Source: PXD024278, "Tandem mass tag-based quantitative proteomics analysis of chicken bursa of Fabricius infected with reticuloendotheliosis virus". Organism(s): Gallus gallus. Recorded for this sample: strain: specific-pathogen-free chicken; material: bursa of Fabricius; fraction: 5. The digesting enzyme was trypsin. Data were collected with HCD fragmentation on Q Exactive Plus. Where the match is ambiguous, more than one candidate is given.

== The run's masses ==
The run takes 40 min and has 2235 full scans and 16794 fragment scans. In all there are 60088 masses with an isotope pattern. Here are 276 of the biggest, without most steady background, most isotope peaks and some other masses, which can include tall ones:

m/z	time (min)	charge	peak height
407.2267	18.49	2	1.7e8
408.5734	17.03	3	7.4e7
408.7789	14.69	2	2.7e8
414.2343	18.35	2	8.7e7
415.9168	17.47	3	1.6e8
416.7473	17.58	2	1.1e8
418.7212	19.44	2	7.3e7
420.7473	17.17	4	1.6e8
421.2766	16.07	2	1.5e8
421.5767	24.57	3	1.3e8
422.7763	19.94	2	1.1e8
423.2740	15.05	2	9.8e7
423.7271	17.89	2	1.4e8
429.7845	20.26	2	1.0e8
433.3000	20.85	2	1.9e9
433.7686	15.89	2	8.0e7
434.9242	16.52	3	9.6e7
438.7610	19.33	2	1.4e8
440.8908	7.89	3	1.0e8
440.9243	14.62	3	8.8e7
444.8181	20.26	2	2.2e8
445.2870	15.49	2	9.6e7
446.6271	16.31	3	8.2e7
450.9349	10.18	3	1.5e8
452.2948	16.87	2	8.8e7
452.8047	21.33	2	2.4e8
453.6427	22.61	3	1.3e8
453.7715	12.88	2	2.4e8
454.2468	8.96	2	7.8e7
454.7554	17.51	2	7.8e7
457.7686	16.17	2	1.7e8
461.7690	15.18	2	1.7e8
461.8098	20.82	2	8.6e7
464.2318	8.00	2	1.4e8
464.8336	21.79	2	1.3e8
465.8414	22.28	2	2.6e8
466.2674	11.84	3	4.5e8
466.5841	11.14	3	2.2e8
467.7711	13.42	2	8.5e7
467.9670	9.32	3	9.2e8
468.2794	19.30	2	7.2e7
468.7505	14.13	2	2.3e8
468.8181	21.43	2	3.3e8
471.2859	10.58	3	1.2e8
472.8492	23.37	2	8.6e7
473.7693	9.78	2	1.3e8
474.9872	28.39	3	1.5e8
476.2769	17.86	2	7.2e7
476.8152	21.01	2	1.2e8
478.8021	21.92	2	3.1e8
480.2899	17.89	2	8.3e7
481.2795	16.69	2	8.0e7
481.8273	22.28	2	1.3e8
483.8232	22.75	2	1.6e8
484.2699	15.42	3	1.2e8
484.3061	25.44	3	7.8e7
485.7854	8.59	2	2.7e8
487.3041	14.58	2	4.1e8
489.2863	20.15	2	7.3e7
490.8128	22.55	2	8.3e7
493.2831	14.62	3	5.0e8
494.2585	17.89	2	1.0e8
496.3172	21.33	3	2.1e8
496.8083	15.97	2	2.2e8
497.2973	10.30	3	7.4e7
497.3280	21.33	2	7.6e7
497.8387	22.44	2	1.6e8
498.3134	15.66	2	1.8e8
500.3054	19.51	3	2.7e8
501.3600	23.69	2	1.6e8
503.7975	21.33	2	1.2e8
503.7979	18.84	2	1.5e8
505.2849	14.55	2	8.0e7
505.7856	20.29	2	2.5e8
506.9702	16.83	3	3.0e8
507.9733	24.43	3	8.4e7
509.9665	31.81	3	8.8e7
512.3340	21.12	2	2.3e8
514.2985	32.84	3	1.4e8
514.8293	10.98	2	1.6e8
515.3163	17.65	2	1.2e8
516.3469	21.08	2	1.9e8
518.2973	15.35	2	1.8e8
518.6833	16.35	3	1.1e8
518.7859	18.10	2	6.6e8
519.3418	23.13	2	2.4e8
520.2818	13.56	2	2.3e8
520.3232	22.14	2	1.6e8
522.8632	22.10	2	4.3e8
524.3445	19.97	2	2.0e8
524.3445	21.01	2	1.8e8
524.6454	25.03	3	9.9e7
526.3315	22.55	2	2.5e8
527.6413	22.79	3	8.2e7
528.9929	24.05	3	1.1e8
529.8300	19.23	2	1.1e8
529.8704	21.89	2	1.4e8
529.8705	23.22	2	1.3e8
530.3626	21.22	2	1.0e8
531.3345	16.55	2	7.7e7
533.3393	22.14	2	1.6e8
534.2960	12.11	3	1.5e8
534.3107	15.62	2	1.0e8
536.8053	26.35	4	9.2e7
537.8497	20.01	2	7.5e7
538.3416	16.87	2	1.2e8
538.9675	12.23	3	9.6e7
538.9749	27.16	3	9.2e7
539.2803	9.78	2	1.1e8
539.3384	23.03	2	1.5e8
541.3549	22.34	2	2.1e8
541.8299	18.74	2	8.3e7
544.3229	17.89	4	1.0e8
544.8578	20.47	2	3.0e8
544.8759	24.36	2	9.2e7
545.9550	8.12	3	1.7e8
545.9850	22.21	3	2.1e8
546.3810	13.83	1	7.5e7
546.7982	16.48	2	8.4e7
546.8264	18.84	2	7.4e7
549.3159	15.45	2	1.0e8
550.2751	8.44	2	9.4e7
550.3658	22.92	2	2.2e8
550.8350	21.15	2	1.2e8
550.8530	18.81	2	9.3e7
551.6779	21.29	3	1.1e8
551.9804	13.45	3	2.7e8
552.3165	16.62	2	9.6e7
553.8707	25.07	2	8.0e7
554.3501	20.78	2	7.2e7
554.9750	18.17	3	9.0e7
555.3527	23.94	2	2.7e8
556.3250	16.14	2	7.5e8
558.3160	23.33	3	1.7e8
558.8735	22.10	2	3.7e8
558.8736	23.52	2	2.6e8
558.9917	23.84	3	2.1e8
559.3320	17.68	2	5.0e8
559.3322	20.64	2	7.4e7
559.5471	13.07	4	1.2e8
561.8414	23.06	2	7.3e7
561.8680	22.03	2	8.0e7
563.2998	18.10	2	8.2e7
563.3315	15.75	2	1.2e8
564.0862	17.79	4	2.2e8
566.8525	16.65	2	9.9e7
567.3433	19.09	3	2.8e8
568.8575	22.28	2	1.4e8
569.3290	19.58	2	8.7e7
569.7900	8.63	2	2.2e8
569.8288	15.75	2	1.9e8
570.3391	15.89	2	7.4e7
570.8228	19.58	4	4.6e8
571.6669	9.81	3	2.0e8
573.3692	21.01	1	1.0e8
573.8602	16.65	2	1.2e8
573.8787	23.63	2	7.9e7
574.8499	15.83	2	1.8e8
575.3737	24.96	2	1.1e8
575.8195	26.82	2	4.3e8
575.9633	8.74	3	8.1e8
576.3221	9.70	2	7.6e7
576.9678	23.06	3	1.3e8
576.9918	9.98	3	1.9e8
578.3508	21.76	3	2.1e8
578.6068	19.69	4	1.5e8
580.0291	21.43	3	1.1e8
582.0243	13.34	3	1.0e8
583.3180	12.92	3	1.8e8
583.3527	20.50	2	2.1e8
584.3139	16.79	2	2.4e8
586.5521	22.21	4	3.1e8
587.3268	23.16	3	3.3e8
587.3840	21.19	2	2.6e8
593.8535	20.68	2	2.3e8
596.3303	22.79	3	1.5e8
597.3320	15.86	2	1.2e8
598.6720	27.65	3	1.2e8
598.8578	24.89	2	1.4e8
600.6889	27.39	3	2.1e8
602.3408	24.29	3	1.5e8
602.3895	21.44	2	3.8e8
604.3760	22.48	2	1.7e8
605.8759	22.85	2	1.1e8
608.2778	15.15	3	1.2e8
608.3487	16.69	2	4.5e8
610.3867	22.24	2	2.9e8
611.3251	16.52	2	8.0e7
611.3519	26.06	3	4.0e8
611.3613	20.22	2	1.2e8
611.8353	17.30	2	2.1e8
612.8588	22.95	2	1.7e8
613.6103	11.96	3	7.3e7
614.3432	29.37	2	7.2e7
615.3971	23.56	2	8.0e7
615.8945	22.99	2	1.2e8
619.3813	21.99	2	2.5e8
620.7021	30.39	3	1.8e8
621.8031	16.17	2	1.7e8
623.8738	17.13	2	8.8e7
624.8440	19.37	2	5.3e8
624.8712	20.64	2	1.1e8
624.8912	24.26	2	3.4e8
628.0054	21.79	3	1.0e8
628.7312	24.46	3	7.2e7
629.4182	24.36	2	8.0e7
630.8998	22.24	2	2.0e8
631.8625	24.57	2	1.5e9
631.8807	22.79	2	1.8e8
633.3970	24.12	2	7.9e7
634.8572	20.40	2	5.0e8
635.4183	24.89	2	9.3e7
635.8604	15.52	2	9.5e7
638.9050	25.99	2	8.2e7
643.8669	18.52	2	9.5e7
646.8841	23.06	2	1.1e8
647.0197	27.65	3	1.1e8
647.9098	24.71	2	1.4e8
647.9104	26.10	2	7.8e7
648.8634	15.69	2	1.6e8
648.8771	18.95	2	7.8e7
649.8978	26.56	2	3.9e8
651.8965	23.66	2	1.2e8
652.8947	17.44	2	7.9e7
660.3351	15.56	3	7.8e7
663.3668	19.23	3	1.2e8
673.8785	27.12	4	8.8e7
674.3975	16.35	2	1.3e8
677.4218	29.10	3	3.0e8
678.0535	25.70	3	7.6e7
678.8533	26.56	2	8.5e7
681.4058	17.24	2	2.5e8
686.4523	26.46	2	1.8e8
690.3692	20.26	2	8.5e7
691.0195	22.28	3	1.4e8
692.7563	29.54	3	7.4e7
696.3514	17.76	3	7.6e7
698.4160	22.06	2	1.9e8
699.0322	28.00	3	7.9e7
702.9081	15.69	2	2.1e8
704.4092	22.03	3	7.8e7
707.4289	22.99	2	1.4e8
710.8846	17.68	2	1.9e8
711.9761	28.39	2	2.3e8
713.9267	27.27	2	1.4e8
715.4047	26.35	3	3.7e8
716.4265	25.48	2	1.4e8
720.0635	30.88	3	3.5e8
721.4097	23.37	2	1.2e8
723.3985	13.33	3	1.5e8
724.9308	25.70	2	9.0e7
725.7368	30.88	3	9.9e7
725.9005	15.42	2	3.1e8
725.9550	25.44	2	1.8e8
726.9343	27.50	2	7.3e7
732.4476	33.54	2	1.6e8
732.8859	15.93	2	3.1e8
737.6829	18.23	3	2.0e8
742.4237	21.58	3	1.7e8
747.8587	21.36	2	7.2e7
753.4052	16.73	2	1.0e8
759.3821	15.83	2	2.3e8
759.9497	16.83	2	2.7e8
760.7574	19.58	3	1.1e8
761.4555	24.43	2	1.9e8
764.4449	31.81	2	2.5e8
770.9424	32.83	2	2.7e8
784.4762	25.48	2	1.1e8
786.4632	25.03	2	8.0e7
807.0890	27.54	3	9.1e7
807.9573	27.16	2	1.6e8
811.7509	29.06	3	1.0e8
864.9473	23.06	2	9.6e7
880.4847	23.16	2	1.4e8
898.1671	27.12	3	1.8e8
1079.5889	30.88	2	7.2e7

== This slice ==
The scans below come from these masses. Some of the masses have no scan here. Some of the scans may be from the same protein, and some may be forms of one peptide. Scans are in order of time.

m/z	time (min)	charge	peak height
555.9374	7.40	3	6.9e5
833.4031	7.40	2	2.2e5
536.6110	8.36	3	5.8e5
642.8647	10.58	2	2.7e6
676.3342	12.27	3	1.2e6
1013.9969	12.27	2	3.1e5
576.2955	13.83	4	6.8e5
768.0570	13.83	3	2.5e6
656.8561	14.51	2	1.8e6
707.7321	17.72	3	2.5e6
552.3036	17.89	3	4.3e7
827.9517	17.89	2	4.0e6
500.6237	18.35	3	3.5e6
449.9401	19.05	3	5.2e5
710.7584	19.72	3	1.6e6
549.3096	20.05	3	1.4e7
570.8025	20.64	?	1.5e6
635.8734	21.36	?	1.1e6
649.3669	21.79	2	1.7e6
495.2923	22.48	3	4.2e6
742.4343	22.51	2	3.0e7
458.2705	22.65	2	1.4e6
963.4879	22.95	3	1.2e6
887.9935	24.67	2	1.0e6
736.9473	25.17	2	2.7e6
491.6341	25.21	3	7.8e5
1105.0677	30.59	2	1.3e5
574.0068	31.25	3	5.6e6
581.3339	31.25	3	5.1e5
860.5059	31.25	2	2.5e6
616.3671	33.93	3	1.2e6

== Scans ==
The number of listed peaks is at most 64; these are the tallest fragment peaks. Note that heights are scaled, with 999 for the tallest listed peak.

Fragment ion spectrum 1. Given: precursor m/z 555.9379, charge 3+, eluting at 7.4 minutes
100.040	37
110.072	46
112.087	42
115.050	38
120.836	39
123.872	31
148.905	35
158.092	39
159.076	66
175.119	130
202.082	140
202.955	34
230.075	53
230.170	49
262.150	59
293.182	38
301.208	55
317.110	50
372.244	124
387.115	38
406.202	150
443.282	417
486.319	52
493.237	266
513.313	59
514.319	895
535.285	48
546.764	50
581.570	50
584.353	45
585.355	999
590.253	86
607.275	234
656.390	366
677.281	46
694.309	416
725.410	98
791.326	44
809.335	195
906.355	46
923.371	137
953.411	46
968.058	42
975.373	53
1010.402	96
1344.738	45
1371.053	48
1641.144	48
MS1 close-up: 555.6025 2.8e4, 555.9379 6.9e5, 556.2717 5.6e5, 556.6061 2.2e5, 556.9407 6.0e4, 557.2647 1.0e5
Fragment matches: [(585.355, "b5"), (514.319, "b4"), (443.282, "b3"), (694.309, "y7"), (656.390, "b6"), (493.237, "y5"), (607.275, "y6"), (809.335, "y8"), (406.202, "y4"), (202.082, "internal SN"), (923.371, "y9"), (175.119, "y1"), (372.244, "b2"), (725.410, "b7-18"), (1010.402, "y10"), (590.253, "y6-17"), (159.076, "internal AS"), (262.150, "y2"), (301.208, "b1"), (230.075, "internal ND"), (486.319, "a4"), (317.110, "internal SND"), (230.170, "tag ion"), (677.281, "y7-17"), (906.355, "y9-17"), (791.326, "y8-18"), (112.087, "R-17 immonium"), (158.092, "y1-17")]
Top candidate: (+229.16)-AAAAAASNDSNSGSSR
Conf.: 99%

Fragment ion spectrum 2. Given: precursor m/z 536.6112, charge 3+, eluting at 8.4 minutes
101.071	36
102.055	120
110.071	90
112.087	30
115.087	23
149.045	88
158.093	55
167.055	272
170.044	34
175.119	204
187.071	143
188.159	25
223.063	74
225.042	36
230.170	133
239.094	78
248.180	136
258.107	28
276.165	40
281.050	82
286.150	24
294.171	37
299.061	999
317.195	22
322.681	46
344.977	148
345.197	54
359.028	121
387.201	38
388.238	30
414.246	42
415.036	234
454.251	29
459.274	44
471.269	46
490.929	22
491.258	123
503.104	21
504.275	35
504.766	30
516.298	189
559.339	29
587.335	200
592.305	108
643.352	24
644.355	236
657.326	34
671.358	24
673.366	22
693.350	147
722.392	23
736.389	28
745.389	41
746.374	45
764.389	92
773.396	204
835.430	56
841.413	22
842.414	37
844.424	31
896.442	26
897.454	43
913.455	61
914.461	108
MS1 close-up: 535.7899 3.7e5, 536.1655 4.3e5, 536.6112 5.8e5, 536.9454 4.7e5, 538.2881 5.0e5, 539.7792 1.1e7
Fragment matches: [(644.355, "b6"), (175.119, "y1"), (773.396, "b7"), (587.335, "b5"), (516.298, "b4"), (693.350, "y6"), (230.170, "tag ion"), (491.258, "y4"), (102.055, "E immonium"), (592.305, "y5"), (764.389, "y7"), (835.430, "y8"), (158.093, "y1-17"), (746.374, "y7-18"), (459.274, "b3"), (897.454, "b9-18"), (387.201, "y3-17"), (101.071, "Q immonium"), (112.087, "R-17 immonium"), (388.238, "b2"), (559.339, "a5"), (258.107, "internal AGE"), (286.150, "y2-17")]
Top candidate: (+229.16)-SAAGAGEAATTSTQR
Conf.: 99%

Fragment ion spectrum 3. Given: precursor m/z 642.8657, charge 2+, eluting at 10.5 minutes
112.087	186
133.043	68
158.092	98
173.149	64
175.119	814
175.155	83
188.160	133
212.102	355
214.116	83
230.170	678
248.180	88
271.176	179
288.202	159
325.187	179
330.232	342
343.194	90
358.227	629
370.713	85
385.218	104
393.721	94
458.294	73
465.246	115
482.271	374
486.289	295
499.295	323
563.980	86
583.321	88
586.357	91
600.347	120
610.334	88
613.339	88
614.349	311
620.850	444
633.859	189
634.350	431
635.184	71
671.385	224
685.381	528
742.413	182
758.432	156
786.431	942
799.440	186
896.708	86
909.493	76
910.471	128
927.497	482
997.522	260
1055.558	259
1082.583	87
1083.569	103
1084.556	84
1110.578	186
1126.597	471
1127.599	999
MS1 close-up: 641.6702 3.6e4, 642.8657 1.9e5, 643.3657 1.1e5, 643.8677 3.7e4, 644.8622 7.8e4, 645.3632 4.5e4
Fragment matches: [(786.431, "b5"), (175.119, "y1"), (230.170, "tag ion"), (358.227, "b1"), (685.381, "b4"), (927.497, "y8"), (634.350, "prec-17^2"), (482.271, "y4-17"), (212.102, "internal PN"), (330.232, "a1"), (499.295, "y4"), (614.349, "b3"), (486.289, "b2"), (997.522, "b7"), (671.385, "y6"), (633.859, "prec-18^2"), (112.087, "R-17 immonium"), (799.440, "y7"), (271.176, "y2-17"), (325.187, "internal PNL"), (288.202, "y2"), (758.432, "a5"), (910.471, "y8-17"), (600.347, "y5"), (385.218, "y3-17"), (158.092, "y1-17"), (586.357, "a3"), (583.321, "y5-17"), (909.493, "y8-18"), (458.294, "a2")]
Top candidate: (+229.16)-QQQATPNLR
Conf.: 99%

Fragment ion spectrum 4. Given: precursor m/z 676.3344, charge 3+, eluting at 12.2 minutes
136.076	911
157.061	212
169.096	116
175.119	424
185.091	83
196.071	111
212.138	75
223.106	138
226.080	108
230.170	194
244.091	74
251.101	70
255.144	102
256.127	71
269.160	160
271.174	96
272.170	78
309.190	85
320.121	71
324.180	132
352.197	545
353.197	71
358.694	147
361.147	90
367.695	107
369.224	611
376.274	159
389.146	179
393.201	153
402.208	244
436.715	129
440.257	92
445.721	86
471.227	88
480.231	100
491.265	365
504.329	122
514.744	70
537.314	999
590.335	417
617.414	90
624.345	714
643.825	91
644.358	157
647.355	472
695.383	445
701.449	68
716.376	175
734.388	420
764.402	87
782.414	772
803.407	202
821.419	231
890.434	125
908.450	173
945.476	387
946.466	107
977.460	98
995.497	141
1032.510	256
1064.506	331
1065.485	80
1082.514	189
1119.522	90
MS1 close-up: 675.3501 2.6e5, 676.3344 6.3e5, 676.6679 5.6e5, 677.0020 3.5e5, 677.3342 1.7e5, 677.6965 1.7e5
Fragment matches: [(537.314, "y5"), (136.076, "Y immonium"), (782.414, "y8"), (624.345, "y6"), (369.224, "y3"), (352.197, "y3-17"), (647.355, "b5"), (695.383, "y7"), (175.119, "y1"), (734.388, "b6"), (590.335, "b4"), (945.476, "y9"), (491.265, "b3"), (1064.506, "b10-18"), (1032.510, "y10"), (821.419, "b7"), (803.407, "b7-18"), (230.170, "tag ion"), (1082.514, "b10"), (716.376, "b6-18"), (908.450, "b8"), (269.160, "y5^2"), (223.106, "internal SY-28"), (890.434, "b8-18"), (169.096, "internal PA"), (255.144, "y2-17"), (440.257, "y4"), (764.402, "y8-18"), (185.091, "internal SP"), (272.170, "y2"), (256.127, "internal ASP"), (251.101, "internal SY")]
Top candidate: (+229.16)-SSSVGSSSSSYSASPAPPR
Conf.: 99%

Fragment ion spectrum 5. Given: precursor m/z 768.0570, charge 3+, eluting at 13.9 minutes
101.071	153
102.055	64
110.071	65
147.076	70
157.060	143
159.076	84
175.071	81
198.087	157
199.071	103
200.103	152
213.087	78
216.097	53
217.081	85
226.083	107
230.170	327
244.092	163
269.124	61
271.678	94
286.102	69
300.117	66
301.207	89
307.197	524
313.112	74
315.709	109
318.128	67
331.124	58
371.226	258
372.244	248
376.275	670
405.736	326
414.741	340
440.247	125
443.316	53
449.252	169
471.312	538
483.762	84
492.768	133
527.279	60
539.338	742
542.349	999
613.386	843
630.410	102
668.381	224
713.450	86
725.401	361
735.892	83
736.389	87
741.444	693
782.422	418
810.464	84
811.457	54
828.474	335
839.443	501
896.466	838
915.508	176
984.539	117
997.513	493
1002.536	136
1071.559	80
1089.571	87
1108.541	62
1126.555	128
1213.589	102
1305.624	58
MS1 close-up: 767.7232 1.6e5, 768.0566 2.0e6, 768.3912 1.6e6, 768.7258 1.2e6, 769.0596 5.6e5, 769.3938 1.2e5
Fragment matches: [(542.349, "b4"), (613.386, "b5"), (896.466, "y7"), (539.338, "y2"), (741.444, "b6"), (376.275, "y1"), (471.312, "b3"), (839.443, "y6"), (997.513, "y8"), (782.422, "y5"), (725.401, "y4"), (828.474, "b7"), (230.170, "tag ion"), (372.244, "b2"), (668.381, "y3"), (915.508, "b8"), (244.092, "internal GGE"), (198.087, "internal QS-18"), (101.071, "Q immonium"), (200.103, "internal AQ"), (157.060, "internal SS-18"), (1002.536, "b9"), (1126.555, "y9"), (226.083, "internal GGE-18"), (199.071, "internal SE-18"), (1213.589, "y10"), (301.207, "b1"), (1089.571, "b10"), (713.450, "a6"), (217.081, "internal SE"), (810.464, "b7-18"), (159.076, "internal TG"), (175.071, "internal SS"), (1071.559, "b10-18"), (147.076, "internal SS-28"), (318.128, "internal SET"), (300.117, "internal SET-18"), (102.055, "E immonium"), (1108.541, "y9-18"), (811.457, "b7-17"), (216.097, "internal QS"), (443.316, "a3")]
Top candidate: (+229.16)-AAVAAQSSSSSETGGGGEYK(+229.16)
Conf.: 99%

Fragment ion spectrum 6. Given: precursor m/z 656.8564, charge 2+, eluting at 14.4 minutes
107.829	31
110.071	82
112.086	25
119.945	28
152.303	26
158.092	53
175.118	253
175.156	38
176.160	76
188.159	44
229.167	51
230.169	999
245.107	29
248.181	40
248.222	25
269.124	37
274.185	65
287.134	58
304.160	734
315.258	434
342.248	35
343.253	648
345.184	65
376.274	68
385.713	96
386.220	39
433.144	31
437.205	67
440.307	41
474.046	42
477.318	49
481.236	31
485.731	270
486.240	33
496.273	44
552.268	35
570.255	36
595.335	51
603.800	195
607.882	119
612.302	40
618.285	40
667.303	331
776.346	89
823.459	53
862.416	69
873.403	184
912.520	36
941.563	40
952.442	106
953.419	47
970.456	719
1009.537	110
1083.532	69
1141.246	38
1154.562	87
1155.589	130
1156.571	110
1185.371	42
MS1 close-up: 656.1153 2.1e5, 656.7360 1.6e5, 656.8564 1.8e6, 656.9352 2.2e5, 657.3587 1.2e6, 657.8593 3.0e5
Fragment matches: [(230.169, "tag ion"), (304.160, "y2"), (970.456, "y10"), (343.253, "b1"), (315.258, "a1"), (485.731, "y10^2"), (175.118, "y1"), (873.403, "y9"), (952.442, "y10-18"), (776.346, "y8"), (437.205, "y9^2"), (287.134, "y2-17"), (158.092, "y1-17"), (440.307, "b2"), (618.285, "y6"), (481.236, "internal PPGTGA"), (112.086, "R-17 immonium")]
Top candidate: (+229.16)-LPPGTGAADER
Conf.: 90%

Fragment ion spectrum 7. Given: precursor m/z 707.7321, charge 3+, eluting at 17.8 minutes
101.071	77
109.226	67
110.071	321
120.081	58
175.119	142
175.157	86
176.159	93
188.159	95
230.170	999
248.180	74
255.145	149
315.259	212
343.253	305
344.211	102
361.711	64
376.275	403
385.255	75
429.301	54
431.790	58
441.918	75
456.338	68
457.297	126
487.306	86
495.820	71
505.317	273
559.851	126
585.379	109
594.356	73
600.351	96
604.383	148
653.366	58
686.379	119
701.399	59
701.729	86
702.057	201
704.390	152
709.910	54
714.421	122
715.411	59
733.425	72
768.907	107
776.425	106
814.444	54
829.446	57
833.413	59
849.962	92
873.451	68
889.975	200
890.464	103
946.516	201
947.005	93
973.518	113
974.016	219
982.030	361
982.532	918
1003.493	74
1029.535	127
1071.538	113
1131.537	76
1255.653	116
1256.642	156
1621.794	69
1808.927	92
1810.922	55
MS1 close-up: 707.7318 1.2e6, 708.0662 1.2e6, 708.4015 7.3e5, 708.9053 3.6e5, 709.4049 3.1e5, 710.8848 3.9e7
Fragment matches: [(230.170, "tag ion"), (376.275, "y1"), (343.253, "b1"), (505.317, "y2"), (315.259, "a1"), (702.057, "prec-17^3"), (889.975, "y10^2"), (704.390, "y7^2"), (559.851, "y5^2"), (714.421, "b4"), (585.379, "b3"), (768.907, "y8^2"), (701.729, "prec-18^3"), (487.306, "y2-18"), (101.071, "Q immonium"), (1003.493, "b6"), (495.820, "y4^2"), (873.451, "b10^2"), (456.338, "b2"), (431.790, "y3^2")]
Top candidate: (+229.16)-LLEEC(+57.02)EQQK(+229.16)EK(+229.16)
Conf.: 99%
Apparently also in the isolation window: (+229.16)-IQETQAELPR [z=2] - y1 175.119, y3 385.255, b3 600.351, b4 701.399, y7 814.444, b7 1029.535, y9 1071.538

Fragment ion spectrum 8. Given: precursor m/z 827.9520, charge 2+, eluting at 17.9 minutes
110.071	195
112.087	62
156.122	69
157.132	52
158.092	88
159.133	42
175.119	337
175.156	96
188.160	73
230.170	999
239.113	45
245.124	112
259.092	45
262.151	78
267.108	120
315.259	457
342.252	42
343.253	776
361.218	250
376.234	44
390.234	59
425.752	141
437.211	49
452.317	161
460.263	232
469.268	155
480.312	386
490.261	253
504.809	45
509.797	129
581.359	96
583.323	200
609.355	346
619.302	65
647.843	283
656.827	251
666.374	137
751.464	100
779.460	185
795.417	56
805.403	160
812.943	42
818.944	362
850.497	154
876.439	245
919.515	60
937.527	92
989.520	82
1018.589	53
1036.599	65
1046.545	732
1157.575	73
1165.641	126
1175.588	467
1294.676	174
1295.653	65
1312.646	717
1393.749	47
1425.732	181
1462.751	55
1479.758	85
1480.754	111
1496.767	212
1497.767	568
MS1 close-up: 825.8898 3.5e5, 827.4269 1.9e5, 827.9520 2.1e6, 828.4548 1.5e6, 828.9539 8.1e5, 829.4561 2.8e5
Fragment matches: [(230.170, "tag ion"), (343.253, "b1"), (1046.545, "y10"), (1312.646, "y12"), (1175.588, "y11"), (315.259, "a1"), (480.312, "b2"), (818.944, "prec-18^2"), (609.355, "b3"), (175.119, "y1"), (647.843, "b10^2"), (490.261, "y4"), (656.827, "y12^2"), (361.218, "y3"), (876.439, "y8"), (460.263, "b7-18^2"), (583.323, "b9^2"), (110.071, "H immonium"), (779.460, "b5"), (1294.676, "b10"), (452.317, "a2"), (805.403, "y7"), (469.268, "b7^2"), (850.497, "b6"), (425.752, "b6^2"), (666.374, "b4"), (509.797, "b8-18^2"), (1165.641, "b9"), (267.108, "internal HE"), (245.124, "y2-17"), (751.464, "a5"), (581.359, "a3"), (937.527, "b7"), (158.092, "y1-17"), (989.520, "y9"), (262.151, "y2"), (1157.575, "y11-18"), (619.302, "y5"), (1036.599, "b8"), (112.087, "R-17 immonium"), (919.515, "b7-18"), (1018.589, "b8-18"), (437.211, "internal HEGL"), (1393.749, "b11"), (239.113, "internal HE-28"), (259.092, "internal EE")]
Top candidate: (+229.16)-LHEGLASVEEVSR
Conf.: 99%

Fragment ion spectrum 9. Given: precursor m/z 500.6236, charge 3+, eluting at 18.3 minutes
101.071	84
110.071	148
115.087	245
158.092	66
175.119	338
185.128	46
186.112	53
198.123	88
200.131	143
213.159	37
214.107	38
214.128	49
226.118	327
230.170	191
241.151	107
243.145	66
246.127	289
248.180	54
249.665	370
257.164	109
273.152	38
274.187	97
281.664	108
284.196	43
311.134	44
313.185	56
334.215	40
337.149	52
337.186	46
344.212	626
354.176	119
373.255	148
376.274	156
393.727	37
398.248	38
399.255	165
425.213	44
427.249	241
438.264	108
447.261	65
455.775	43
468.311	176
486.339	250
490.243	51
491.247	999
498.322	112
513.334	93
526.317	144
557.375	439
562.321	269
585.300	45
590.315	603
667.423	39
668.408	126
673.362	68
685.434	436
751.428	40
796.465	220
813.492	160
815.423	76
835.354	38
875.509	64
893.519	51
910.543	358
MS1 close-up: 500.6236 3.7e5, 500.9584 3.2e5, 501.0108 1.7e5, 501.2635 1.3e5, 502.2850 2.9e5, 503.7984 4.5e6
Fragment matches: [(491.247, "b2"), (344.212, "b1"), (590.315, "b3"), (557.375, "y5"), (685.434, "y6"), (910.543, "y8"), (175.119, "y1"), (226.118, "internal PQ"), (562.321, "a3"), (486.339, "y4"), (427.249, "b2-64"), (796.465, "y7-17"), (230.170, "tag ion"), (813.492, "y7"), (373.255, "y3"), (526.317, "b3-64"), (668.408, "y6-17"), (354.176, "internal PQQ"), (274.187, "y2"), (198.123, "internal PQ-28"), (101.071, "Q immonium"), (815.423, "b5"), (158.092, "y1-17"), (447.261, "y8-17^2"), (313.185, "internal QAL"), (893.519, "y8-17"), (185.128, "internal AL"), (425.213, "internal PQQA"), (455.775, "y8^2"), (284.196, "internal ALV"), (751.428, "b5-64"), (213.159, "internal LV")]
Top candidate: (+229.16)-NM(+15.99)VPQQALVVR
Conf.: 99%

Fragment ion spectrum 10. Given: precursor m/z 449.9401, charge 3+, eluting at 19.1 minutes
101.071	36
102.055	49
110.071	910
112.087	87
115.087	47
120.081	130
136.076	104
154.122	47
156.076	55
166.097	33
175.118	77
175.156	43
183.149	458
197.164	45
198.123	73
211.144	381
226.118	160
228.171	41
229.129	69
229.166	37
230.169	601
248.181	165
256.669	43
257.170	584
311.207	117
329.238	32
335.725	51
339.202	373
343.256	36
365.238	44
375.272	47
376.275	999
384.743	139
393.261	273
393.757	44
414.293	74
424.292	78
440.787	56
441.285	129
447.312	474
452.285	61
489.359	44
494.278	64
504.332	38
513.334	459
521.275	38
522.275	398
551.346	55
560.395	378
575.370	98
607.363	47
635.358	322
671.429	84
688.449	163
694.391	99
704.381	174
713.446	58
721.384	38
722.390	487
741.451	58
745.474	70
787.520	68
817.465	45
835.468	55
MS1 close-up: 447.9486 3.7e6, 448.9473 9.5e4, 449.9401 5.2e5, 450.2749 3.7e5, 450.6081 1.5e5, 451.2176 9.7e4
Fragment matches: [(376.275, "y1"), (110.071, "H immonium"), (230.169, "tag ion"), (257.170, "y2^2"), (722.390, "b4"), (513.334, "y2"), (522.275, "b2"), (635.358, "b3"), (704.381, "b4-18"), (136.076, "Y immonium"), (694.391, "a4"), (494.278, "a2"), (713.446, "y4"), (835.468, "b5"), (607.363, "a3"), (817.465, "b5-18"), (365.238, "a1")]
Top candidate: (+229.16)-YQ(+0.98)LSIHK(+229.16)
Conf.: 95%

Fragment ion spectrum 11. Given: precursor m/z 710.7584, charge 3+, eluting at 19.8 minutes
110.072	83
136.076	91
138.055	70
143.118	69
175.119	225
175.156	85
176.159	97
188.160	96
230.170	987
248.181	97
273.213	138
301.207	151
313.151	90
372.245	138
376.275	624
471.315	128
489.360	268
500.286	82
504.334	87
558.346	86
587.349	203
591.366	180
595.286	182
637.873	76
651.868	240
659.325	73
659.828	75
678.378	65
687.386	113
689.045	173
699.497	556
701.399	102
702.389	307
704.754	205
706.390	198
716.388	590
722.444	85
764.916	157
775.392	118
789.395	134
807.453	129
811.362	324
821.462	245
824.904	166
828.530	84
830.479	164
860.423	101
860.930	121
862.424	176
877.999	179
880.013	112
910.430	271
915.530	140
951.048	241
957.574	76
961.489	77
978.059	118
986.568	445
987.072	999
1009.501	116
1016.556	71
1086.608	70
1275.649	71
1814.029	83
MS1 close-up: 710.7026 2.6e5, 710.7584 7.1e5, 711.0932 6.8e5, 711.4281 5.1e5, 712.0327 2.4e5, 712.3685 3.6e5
Fragment matches: [(230.170, "tag ion"), (376.275, "y1"), (716.388, "b9^2"), (699.497, "y4"), (489.360, "y2"), (821.462, "b11^2"), (651.868, "b8^2"), (704.754, "prec-18^3"), (587.349, "b7^2"), (877.999, "b12^2"), (830.479, "y10^2"), (764.916, "b10^2"), (301.207, "b1"), (915.530, "y12^2"), (273.213, "a1"), (372.245, "b2"), (471.315, "b3"), (687.386, "b5"), (880.013, "y11^2"), (558.346, "b4"), (722.444, "y8^2"), (828.530, "y5"), (957.574, "y6"), (1086.608, "y7")]
Top candidate: (+229.16)-AAVSEK(+229.16)EEEPIIK(+229.16)
Conf.: 99%

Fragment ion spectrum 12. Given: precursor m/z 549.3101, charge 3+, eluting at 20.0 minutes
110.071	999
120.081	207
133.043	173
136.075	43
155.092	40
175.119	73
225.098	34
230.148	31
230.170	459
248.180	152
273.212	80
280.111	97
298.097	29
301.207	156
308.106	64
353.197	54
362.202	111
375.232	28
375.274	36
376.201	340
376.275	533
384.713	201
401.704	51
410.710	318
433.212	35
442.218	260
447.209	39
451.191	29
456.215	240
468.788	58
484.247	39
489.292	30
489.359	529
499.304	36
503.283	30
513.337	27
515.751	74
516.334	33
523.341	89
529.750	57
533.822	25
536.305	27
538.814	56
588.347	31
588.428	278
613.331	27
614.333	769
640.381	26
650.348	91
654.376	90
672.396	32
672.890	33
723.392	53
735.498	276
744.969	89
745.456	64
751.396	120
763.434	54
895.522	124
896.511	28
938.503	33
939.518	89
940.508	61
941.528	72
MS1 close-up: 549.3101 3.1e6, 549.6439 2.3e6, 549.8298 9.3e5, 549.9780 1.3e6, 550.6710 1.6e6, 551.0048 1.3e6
Fragment matches: [(110.071, "H immonium"), (614.333, "b4"), (376.275, "y1"), (489.359, "y2"), (230.170, "tag ion"), (376.201, "b5^2"), (588.428, "y3"), (735.498, "y4"), (456.215, "b6^2"), (120.081, "F immonium"), (133.043, "C(cam) immonium"), (301.207, "b1"), (895.522, "y5"), (751.396, "b5"), (280.111, "internal C(+57.02)F-28"), (273.212, "a1"), (308.106, "internal C(+57.02)F"), (529.750, "b7^2"), (447.209, "b6-18^2"), (499.304, "b3"), (451.191, "internal PTDH"), (298.097, "internal HC(+57.02)")]
Top candidate: (+229.16)-APTDHC(+57.02)FVLK(+229.16)
Conf.: 99%

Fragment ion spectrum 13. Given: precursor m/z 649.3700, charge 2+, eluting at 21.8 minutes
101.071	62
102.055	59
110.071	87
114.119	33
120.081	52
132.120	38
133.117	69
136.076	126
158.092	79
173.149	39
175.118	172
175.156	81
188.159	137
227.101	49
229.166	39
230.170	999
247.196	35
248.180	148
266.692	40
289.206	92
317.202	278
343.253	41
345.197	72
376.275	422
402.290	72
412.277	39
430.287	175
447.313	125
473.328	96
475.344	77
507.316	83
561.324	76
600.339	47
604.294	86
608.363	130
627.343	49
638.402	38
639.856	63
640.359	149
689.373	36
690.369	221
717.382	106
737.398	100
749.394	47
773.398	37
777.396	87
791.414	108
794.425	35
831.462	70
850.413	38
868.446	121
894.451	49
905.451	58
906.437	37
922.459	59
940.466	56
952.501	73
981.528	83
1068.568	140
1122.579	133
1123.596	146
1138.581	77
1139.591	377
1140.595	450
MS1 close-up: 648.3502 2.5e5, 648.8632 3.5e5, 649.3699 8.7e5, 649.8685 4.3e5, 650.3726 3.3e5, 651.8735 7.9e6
Fragment matches: [(230.170, "tag ion"), (376.275, "y1"), (317.202, "b1"), (690.369, "b4"), (430.287, "b2"), (640.359, "prec-18^2"), (608.363, "y3"), (868.446, "y5"), (791.414, "b5"), (289.206, "a1"), (981.528, "y6"), (507.316, "y2"), (561.324, "b3"), (402.290, "a2"), (922.459, "b6"), (102.055, "E immonium"), (412.277, "b2-18")]
Top candidate: (+229.16)-SLMETMK(+229.16)
Conf.: 90%

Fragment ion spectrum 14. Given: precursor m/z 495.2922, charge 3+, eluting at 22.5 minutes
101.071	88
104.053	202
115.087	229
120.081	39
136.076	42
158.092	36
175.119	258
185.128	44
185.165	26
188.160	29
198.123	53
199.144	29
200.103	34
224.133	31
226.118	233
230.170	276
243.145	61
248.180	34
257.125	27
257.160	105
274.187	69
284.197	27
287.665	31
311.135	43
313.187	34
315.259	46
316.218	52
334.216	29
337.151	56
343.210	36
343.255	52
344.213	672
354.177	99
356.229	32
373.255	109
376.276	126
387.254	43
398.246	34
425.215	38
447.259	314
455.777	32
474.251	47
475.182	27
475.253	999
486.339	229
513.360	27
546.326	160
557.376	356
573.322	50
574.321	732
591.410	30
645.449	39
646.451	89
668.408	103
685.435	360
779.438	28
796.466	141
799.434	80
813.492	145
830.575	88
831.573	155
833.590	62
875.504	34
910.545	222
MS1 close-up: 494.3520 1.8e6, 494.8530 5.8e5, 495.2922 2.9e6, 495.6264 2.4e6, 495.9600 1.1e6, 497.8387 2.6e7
Relative to scan 9, this peptide measures about 15.99 Da lighter. The peaks in common include that scan's y2, y3, y4, y5, y6, y7, y8 and y8^2. Shifted by that mass: that scan's b2 to 475.253, b3 to 574.321, b5 to 799.434.
Fragment matches: [(475.253, "b2"), (574.321, "b3"), (344.213, "b1"), (685.435, "y6"), (557.376, "y5"), (447.259, "a2"), (230.170, "tag ion"), (175.119, "y1"), (226.118, "internal PQ"), (486.339, "y4"), (910.545, "y8"), (104.053, "M immonium"), (546.326, "a3"), (813.492, "y7"), (796.466, "y7-17"), (373.255, "y3"), (257.160, "y2-17"), (668.408, "y6-17"), (354.177, "internal PQQ"), (101.071, "Q immonium"), (799.434, "b5"), (274.187, "y2"), (198.123, "internal PQ-28"), (316.218, "a1"), (185.128, "internal AL"), (425.215, "internal PQQA"), (158.092, "y1-17"), (200.103, "internal QA"), (313.187, "internal QAL"), (356.229, "y3-17"), (455.777, "y8^2"), (199.144, "internal VV"), (257.125, "internal QQ"), (284.197, "internal ALV")]
Top candidate: (+229.16)-NMVPQQALVVR
Conf.: 99%

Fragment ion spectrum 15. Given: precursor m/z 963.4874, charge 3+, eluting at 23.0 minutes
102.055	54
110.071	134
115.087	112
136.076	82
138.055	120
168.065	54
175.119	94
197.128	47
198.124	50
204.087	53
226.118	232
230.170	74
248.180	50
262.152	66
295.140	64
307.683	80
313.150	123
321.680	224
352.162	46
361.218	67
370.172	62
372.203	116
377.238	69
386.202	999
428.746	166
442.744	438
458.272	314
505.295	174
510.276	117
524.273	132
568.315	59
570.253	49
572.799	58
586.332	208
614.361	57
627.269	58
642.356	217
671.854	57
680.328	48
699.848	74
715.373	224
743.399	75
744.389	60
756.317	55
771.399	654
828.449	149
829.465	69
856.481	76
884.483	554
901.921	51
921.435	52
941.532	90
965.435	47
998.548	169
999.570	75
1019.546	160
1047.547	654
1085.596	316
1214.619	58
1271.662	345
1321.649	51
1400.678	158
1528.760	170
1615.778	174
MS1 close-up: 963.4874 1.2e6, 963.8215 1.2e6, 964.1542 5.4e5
Fragment matches: [(386.202, "b4^2"), (771.399, "b4"), (1047.547, "b6"), (884.483, "b5"), (442.744, "b5^2"), (1271.662, "y12"), (1085.596, "y10"), (458.272, "y4"), (226.118, "internal PQ"), (321.680, "b3^2"), (715.373, "y6"), (642.356, "b3"), (586.332, "y5"), (1615.778, "y16"), (505.295, "b2"), (1528.760, "y15"), (998.548, "y9"), (1019.546, "a6"), (1400.678, "y13"), (828.449, "y7"), (110.071, "H immonium"), (524.273, "b6^2"), (313.150, "internal PQS"), (175.119, "y1"), (941.532, "y8"), (136.076, "Y immonium"), (856.481, "a5"), (743.399, "a4"), (230.170, "tag ion"), (699.848, "b10-18^2"), (377.238, "b1"), (361.218, "y3"), (262.152, "y2"), (295.140, "internal PQS-18"), (370.172, "internal PQSG"), (744.389, "b11^2"), (568.315, "y5-18"), (572.799, "b7^2"), (1214.619, "y11"), (614.361, "a3"), (102.055, "E immonium"), (901.921, "b14^2"), (198.124, "internal PQ-28"), (570.253, "internal PQSGAE"), (965.435, "b16-17^2"), (197.128, "internal PV")]
Top candidate: (+229.16)-FQHEIYPQSGAEGESGLLEQPVSR via the M+1 peak
Conf.: 99%

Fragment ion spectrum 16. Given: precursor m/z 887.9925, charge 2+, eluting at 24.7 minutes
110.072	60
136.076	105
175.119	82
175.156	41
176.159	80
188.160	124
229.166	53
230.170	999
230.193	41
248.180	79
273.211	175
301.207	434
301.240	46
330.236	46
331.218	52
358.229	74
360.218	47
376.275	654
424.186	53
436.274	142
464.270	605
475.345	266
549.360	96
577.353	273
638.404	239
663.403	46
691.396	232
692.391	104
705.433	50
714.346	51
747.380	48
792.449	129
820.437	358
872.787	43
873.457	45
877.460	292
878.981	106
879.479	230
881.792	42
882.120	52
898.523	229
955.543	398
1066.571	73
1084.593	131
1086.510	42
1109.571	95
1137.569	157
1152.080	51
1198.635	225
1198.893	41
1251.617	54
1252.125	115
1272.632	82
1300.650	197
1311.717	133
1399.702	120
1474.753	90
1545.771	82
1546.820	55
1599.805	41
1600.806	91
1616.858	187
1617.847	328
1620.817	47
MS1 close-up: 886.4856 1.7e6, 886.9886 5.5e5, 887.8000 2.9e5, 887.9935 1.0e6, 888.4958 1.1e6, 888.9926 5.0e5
Fragment matches: [(230.170, "tag ion"), (376.275, "y1"), (464.270, "b2"), (301.207, "b1"), (955.543, "y6"), (820.437, "b5"), (877.460, "b6"), (577.353, "b3"), (475.345, "y2"), (638.404, "y3"), (691.396, "b4"), (879.479, "prec-17^2"), (898.523, "y5"), (1198.635, "y8"), (1300.650, "b9"), (273.211, "a1"), (1137.569, "b8"), (436.274, "a2"), (1311.717, "y9"), (1084.593, "y7"), (792.449, "a5"), (1399.702, "b10"), (878.981, "prec-18^2"), (136.076, "Y immonium"), (549.360, "a3"), (1474.753, "y10"), (1066.571, "y7-18"), (424.186, "internal PYY"), (663.403, "a4")]
Top candidate: (+229.16)-AYLNEGPYYVK(+229.16)
Conf.: 99%

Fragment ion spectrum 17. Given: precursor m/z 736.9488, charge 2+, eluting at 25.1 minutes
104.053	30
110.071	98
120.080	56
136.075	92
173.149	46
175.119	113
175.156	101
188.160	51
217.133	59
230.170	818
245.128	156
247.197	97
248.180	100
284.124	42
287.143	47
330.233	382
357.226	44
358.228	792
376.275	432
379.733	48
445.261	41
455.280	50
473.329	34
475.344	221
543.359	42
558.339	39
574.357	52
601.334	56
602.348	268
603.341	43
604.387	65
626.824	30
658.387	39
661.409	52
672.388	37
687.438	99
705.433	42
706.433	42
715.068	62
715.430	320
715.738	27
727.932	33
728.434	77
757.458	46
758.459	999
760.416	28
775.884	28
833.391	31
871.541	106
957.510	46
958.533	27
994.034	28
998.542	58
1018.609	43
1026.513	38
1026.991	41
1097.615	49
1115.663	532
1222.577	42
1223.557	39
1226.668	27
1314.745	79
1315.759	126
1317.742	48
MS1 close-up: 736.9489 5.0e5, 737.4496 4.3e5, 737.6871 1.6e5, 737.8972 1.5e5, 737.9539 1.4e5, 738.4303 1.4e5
Fragment matches: [(758.459, "y5"), (230.170, "tag ion"), (358.228, "b1"), (1115.663, "y8"), (376.275, "y1"), (330.233, "a1"), (715.430, "b4"), (602.348, "b3"), (475.344, "y2"), (245.128, "internal PF"), (871.541, "y6"), (687.438, "a4"), (728.434, "prec-17^2"), (604.387, "y3"), (217.133, "internal PF-28"), (998.542, "b7"), (120.080, "F immonium"), (574.357, "a3"), (661.409, "y4"), (455.280, "b2"), (1097.615, "b8"), (379.733, "y5^2"), (1018.609, "y7"), (284.124, "internal PGE"), (558.339, "y8^2")]
Top candidate: (+229.16)-QPFLPGEVK(+229.16)
Conf.: 99%

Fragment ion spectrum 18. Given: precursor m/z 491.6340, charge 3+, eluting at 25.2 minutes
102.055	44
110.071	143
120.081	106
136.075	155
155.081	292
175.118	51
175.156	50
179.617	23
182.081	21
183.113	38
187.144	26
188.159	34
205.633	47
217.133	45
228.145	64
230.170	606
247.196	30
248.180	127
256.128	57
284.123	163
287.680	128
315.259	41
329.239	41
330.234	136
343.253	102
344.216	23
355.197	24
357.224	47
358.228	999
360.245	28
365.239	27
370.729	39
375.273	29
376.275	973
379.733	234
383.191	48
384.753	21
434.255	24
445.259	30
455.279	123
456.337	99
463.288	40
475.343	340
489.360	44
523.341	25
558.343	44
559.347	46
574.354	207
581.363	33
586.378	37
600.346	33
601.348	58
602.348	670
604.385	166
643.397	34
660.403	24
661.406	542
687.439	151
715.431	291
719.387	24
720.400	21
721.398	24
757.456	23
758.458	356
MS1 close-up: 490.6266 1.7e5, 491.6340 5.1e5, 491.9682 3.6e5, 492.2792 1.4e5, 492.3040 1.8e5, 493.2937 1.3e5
Same neutral mass as scan 17, in a different charge state and at about the same time. Shared peaks include scan 17's b3, b4, y1, y2, y3, y4, y5 and y5^2.
Fragment matches: [(358.228, "b1"), (376.275, "y1"), (602.348, "b3"), (230.170, "tag ion"), (661.406, "y4"), (758.458, "y5"), (475.343, "y2"), (155.081, "internal PG"), (715.431, "b4"), (379.733, "y5^2"), (574.354, "a3"), (604.385, "y3"), (284.123, "internal PGE"), (687.439, "a4"), (330.234, "a1"), (455.279, "b2"), (120.081, "F immonium"), (383.191, "internal PGEV"), (102.055, "E immonium"), (370.729, "y5-18^2"), (586.378, "y3-18"), (643.397, "y4-18")]
Top candidate: (+229.16)-QPFLPGEVK(+229.16)
Conf.: 99%

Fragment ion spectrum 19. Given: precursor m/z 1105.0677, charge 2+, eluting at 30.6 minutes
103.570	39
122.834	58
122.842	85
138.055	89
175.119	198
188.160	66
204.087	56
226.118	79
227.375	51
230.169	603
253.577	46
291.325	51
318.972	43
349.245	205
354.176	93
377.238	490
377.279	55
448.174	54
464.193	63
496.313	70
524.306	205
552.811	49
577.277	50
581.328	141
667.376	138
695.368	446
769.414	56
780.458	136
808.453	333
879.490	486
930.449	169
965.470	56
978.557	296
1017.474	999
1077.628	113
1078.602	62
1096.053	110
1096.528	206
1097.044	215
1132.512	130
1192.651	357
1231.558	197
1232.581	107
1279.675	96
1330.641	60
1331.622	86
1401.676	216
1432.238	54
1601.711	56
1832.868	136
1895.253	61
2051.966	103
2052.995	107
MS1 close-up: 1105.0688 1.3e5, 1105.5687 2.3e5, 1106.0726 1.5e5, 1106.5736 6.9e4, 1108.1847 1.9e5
Fragment matches: [(1017.474, "y8"), (230.169, "tag ion"), (377.238, "b1"), (879.490, "b6"), (695.368, "b4"), (1192.651, "b9"), (808.453, "b5"), (978.557, "b7"), (1401.676, "y12"), (349.245, "a1"), (524.306, "b2"), (175.119, "y1"), (1231.558, "y10"), (930.449, "y7"), (581.328, "b3"), (667.376, "a4"), (1832.868, "y16"), (780.458, "a5"), (1132.512, "y9"), (1077.628, "b8"), (1096.053, "prec-18^2"), (1279.675, "b10"), (354.176, "internal PQQ"), (226.118, "internal PQ"), (496.313, "a2"), (464.193, "y3"), (1330.641, "y11"), (577.277, "y4")]
Top candidate: (+229.16)-FFGNLAVVDSPQQIC(+57.02)ER
Conf.: 99%

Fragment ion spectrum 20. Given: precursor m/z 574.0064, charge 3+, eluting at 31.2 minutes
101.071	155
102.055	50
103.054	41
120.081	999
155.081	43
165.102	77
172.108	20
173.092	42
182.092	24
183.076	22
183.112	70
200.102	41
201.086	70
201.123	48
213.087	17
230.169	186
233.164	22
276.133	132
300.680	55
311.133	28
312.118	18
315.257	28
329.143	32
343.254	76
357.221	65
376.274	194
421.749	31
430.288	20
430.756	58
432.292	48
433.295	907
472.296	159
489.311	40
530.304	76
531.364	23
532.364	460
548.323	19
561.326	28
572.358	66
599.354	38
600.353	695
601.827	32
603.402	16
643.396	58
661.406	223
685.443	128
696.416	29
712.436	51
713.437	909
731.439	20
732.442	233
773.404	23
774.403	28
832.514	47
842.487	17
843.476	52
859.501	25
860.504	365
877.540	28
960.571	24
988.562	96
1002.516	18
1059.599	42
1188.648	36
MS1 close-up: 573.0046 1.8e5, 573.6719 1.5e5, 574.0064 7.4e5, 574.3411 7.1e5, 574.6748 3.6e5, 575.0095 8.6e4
Fragment matches: [(120.081, "F immonium"), (713.437, "b4"), (433.295, "y2"), (600.353, "b3"), (532.364, "y3"), (860.504, "b5"), (732.442, "y5"), (661.406, "y4"), (376.274, "y1"), (230.169, "tag ion"), (472.296, "b2"), (101.071, "Q immonium"), (276.133, "internal FQ"), (685.443, "a4"), (988.562, "b6"), (343.254, "b1"), (201.086, "internal AE"), (572.358, "a3"), (643.396, "y4-18"), (430.756, "y6^2"), (843.476, "b5-17"), (102.055, "E immonium"), (832.514, "a5"), (1059.599, "b7"), (173.092, "internal AE-28"), (200.102, "internal QA"), (1188.648, "b8"), (329.143, "internal QAE"), (421.749, "y6-18^2"), (696.416, "b4-17"), (311.133, "internal QAE-18"), (315.257, "a1"), (960.571, "a6"), (183.076, "internal AE-18"), (172.108, "internal QA-28"), (842.487, "b5-18")]
Top candidate: (+229.16)-LEQLFQAEVGK(+229.16)
Conf.: 99%

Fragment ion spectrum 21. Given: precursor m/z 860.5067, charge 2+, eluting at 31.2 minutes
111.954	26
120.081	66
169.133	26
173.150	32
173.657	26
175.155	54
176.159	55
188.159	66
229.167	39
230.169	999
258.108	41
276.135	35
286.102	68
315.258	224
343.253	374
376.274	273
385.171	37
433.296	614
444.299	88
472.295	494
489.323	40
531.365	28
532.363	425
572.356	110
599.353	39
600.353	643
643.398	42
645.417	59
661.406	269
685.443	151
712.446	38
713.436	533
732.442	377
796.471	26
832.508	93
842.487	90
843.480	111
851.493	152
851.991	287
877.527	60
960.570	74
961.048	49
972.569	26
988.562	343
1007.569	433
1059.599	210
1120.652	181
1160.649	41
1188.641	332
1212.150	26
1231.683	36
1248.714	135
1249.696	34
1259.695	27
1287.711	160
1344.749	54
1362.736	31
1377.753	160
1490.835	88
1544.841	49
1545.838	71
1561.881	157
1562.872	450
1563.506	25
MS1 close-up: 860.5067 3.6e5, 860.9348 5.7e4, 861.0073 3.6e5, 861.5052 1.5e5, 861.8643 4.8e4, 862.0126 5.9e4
The same neutral mass as scan 20, at another charge and at about the same time. The peaks in common include scan 20's b6, b7, b8, y1, y2, y3, y4 and y5.
Fragment matches: [(230.169, "tag ion"), (600.353, "b3"), (433.296, "y2"), (713.436, "b4"), (472.295, "b2"), (1007.569, "y7"), (532.363, "y3"), (732.442, "y5"), (343.253, "b1"), (988.562, "b6"), (1188.641, "b8"), (851.991, "prec-17^2"), (376.274, "y1"), (661.406, "y4"), (315.258, "a1"), (1059.599, "b7"), (1120.652, "y8"), (1377.753, "y10"), (1287.711, "b9"), (851.493, "prec-18^2"), (685.443, "a4"), (1248.714, "y9"), (843.480, "b5-17"), (572.356, "a3"), (842.487, "b5-18"), (444.299, "a2"), (960.570, "a6"), (120.081, "F immonium"), (643.398, "y4-18"), (1160.649, "a8"), (258.108, "internal EQ"), (1231.683, "y9-17"), (276.135, "internal FQ")]
Top candidate: (+229.16)-LEQLFQAEVGK(+229.16)
Conf.: 99%

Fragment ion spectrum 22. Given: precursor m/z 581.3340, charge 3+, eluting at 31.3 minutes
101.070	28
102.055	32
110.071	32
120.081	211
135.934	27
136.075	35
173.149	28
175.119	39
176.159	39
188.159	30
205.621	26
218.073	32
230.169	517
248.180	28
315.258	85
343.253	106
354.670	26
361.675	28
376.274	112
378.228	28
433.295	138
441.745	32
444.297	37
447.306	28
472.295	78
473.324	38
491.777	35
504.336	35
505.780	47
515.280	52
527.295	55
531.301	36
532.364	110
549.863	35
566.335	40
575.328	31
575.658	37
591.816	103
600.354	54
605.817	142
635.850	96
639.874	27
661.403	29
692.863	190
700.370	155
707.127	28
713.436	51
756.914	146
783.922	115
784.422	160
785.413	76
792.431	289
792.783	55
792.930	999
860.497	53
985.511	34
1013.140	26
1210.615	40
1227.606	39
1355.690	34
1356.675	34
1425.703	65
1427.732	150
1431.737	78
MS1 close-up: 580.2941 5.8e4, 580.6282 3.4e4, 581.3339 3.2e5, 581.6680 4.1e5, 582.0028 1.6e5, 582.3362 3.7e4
Relative to scan 21, the neutral mass is about 21.98 Da heavier. Shared peaks include scan 21's b1, b2, b3, b4, y1, y2 and y3. Moved by the same mass: scan 21's b8 to 1210.615.
Fragment matches: [(230.169, "tag ion"), (120.081, "F immonium"), (700.370, "y10^2"), (433.295, "y2"), (376.274, "y1"), (532.364, "y3"), (343.253, "b1"), (635.850, "y9^2"), (315.258, "a1"), (472.295, "b2"), (600.354, "b3"), (860.497, "b5"), (515.280, "y7^2"), (713.436, "b4"), (1210.615, "b8"), (444.297, "a2"), (575.658, "prec-17^3"), (102.055, "E immonium"), (441.745, "y6^2"), (575.328, "prec-18^3"), (101.070, "Q immonium")]
Top candidate: (+229.16)-LEQLFQAEVGK(+229.16) and a sodium ion in place of a proton (+21.982 Da), position not fixed by the fragments
Conf.: 90%

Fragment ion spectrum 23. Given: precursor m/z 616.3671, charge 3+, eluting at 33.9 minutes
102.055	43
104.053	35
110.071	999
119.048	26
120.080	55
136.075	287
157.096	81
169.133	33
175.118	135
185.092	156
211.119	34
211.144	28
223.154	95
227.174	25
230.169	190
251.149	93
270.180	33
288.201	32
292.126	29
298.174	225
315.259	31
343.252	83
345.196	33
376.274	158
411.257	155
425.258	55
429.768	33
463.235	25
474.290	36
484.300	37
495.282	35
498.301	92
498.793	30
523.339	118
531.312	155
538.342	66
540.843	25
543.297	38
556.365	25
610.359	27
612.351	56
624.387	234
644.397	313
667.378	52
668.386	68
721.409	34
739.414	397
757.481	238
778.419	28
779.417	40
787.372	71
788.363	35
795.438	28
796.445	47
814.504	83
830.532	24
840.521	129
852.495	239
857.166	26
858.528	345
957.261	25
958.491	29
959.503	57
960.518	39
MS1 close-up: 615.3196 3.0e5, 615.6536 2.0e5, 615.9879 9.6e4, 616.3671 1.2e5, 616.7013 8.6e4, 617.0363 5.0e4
Fragment matches: [(110.071, "H immonium"), (739.414, "y4"), (858.528, "b6"), (644.397, "b4"), (852.495, "y5"), (757.481, "b5"), (624.387, "y3"), (230.169, "tag ion"), (376.274, "y1"), (531.312, "b3"), (840.521, "b6-18"), (523.339, "y2"), (223.154, "internal HL-28"), (251.149, "internal HL"), (498.301, "b7^2"), (343.252, "b1"), (612.351, "b9^2"), (120.080, "F immonium"), (474.290, "b2"), (495.282, "y6^2"), (104.053, "M immonium"), (721.409, "y4-18"), (315.259, "a1"), (610.359, "prec-18^3"), (227.174, "internal IL"), (830.532, "a6")]
Top candidate: (+229.16)-IMGILTHLDTFK(+229.16)
Conf.: 99%

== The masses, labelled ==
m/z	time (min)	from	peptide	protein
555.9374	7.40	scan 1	(+229.16)-AAAAAASNDSNSGSSR	RBM15
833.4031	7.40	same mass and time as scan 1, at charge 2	(+229.16)-AAAAAASNDSNSGSSR	RBM15
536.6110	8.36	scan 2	(+229.16)-SAAGAGEAATTSTQR	RBM15
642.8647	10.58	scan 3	(+229.16)-QQQATPNLR	BMS1
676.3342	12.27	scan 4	(+229.16)-SSSVGSSSSSYSASPAPPR	Desmoplakin spectrin-like domain-containing protein (A0A8V0Y0I0)
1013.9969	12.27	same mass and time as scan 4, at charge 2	(+229.16)-SSSVGSSSSSYSASPAPPR	Desmoplakin spectrin-like domain-containing protein (A0A8V0Y0I0)
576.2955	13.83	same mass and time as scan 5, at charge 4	(+229.16)-AAVAAQSSSSSETGGGGEYK(+229.16)	RBM15
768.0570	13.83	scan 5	(+229.16)-AAVAAQSSSSSETGGGGEYK(+229.16)	RBM15
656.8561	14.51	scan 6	(+229.16)-LPPGTGAADER	RBM15
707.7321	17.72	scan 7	(+229.16)-LLEEC(+57.02)EQQK(+229.16)EK(+229.16)	Desmoplakin spectrin-like domain-containing protein (A0A8V0Y0I0)
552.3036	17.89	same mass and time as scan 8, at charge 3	(+229.16)-LHEGLASVEEVSR	Desmoplakin spectrin-like domain-containing protein (A0A8V0Y0I0)
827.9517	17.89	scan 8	(+229.16)-LHEGLASVEEVSR	Desmoplakin spectrin-like domain-containing protein (A0A8V0Y0I0)
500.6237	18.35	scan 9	(+229.16)-NM(+15.99)VPQQALVVR	ATP1A1
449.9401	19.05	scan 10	(+229.16)-YQ(+0.98)LSIHK(+229.16)	ATP1A1
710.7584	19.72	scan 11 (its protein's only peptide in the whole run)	(+229.16)-AAVSEK(+229.16)EEEPIIK(+229.16)	ATG2A (rests on one peptide)
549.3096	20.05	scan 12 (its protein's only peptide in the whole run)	(+229.16)-APTDHC(+57.02)FVLK(+229.16)	APBB1IP (rests on one peptide)
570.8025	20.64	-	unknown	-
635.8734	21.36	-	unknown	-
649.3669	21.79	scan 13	(+229.16)-SLMETMK(+229.16)	CDC2L1
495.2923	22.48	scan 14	(+229.16)-NMVPQQALVVR	ATP1A1
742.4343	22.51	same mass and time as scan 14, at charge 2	(+229.16)-NMVPQQALVVR	ATP1A1
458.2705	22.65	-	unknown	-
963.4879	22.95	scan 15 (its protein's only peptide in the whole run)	(+229.16)-FQHEIYPQSGAEGESGLLEQPVSR via the M+1 peak	ATG2A (rests on one peptide)
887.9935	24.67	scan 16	(+229.16)-AYLNEGPYYVK(+229.16)	PSMD5
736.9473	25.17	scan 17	(+229.16)-QPFLPGEVK(+229.16)	CDC2L1
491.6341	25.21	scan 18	(+229.16)-QPFLPGEVK(+229.16)	CDC2L1
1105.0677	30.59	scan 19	(+229.16)-FFGNLAVVDSPQQIC(+57.02)ER	PSMD5
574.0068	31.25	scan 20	(+229.16)-LEQLFQAEVGK(+229.16)	Desmoplakin spectrin-like domain-containing protein (A0A8V0Y0I0)
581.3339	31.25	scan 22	(+229.16)-LEQLFQAEVGK(+229.16) plus a sodium ion in place of a proton (+21.982 Da), site not determined	Desmoplakin spectrin-like domain-containing protein (A0A8V0Y0I0)
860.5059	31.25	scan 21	(+229.16)-LEQLFQAEVGK(+229.16)	Desmoplakin spectrin-like domain-containing protein (A0A8V0Y0I0)
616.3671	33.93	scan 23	(+229.16)-IMGILTHLDTFK(+229.16)	BMS1

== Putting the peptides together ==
- Scans 1, 2, 5 and 6: 4 peptides of RNA-binding protein 15 (RBM15, A0A8V1ABA2). These scans cover residues 53-68, 122-141, 178-188 and 870-884 of its 955 residues.
- Scans 3 and 23: 2 peptides of BMS1, ribosome biogenesis factor (BMS1, A0A8V0YGR9). These scans cover residues 179-190 and 705-713 of its 1308 residues.
- Scans 4, 7, 8, 20, 21 and 22: 4 peptides of Desmoplakin spectrin-like domain-containing protein (LOC107050955, A0A8V0Y0I0). These scans cover residues 436-446, 569-579, 1963-1975 and 2299-2317 of its 2615 residues.
- Scans 9, 10 and 14: 2 peptides of Sodium/potassium-transporting ATPase subunit alpha-1 (ATP1A1, P09572). These scans cover residues 161-171 and 486-492 of its 1021 residues.
- Scans 11 and 15: 2 peptides of Autophagy related 2A (ATG2A, A0A1D5P759). These scans cover residues 1499-1511 and 1617-1640 of its 2077 residues.
- Scans 13, 17 and 18: 2 peptides of cyclin-dependent kinase (CDC2L1, A0A8V0ZD40). These scans cover residues 508-523 of its 778 residues.
- Scans 16 and 19: 2 peptides of 26S proteasome non-ATPase regulatory subunit 5 (PSMD5, A0A8V1AGU4). These scans cover residues 276-292 and 483-493 of its 504 residues.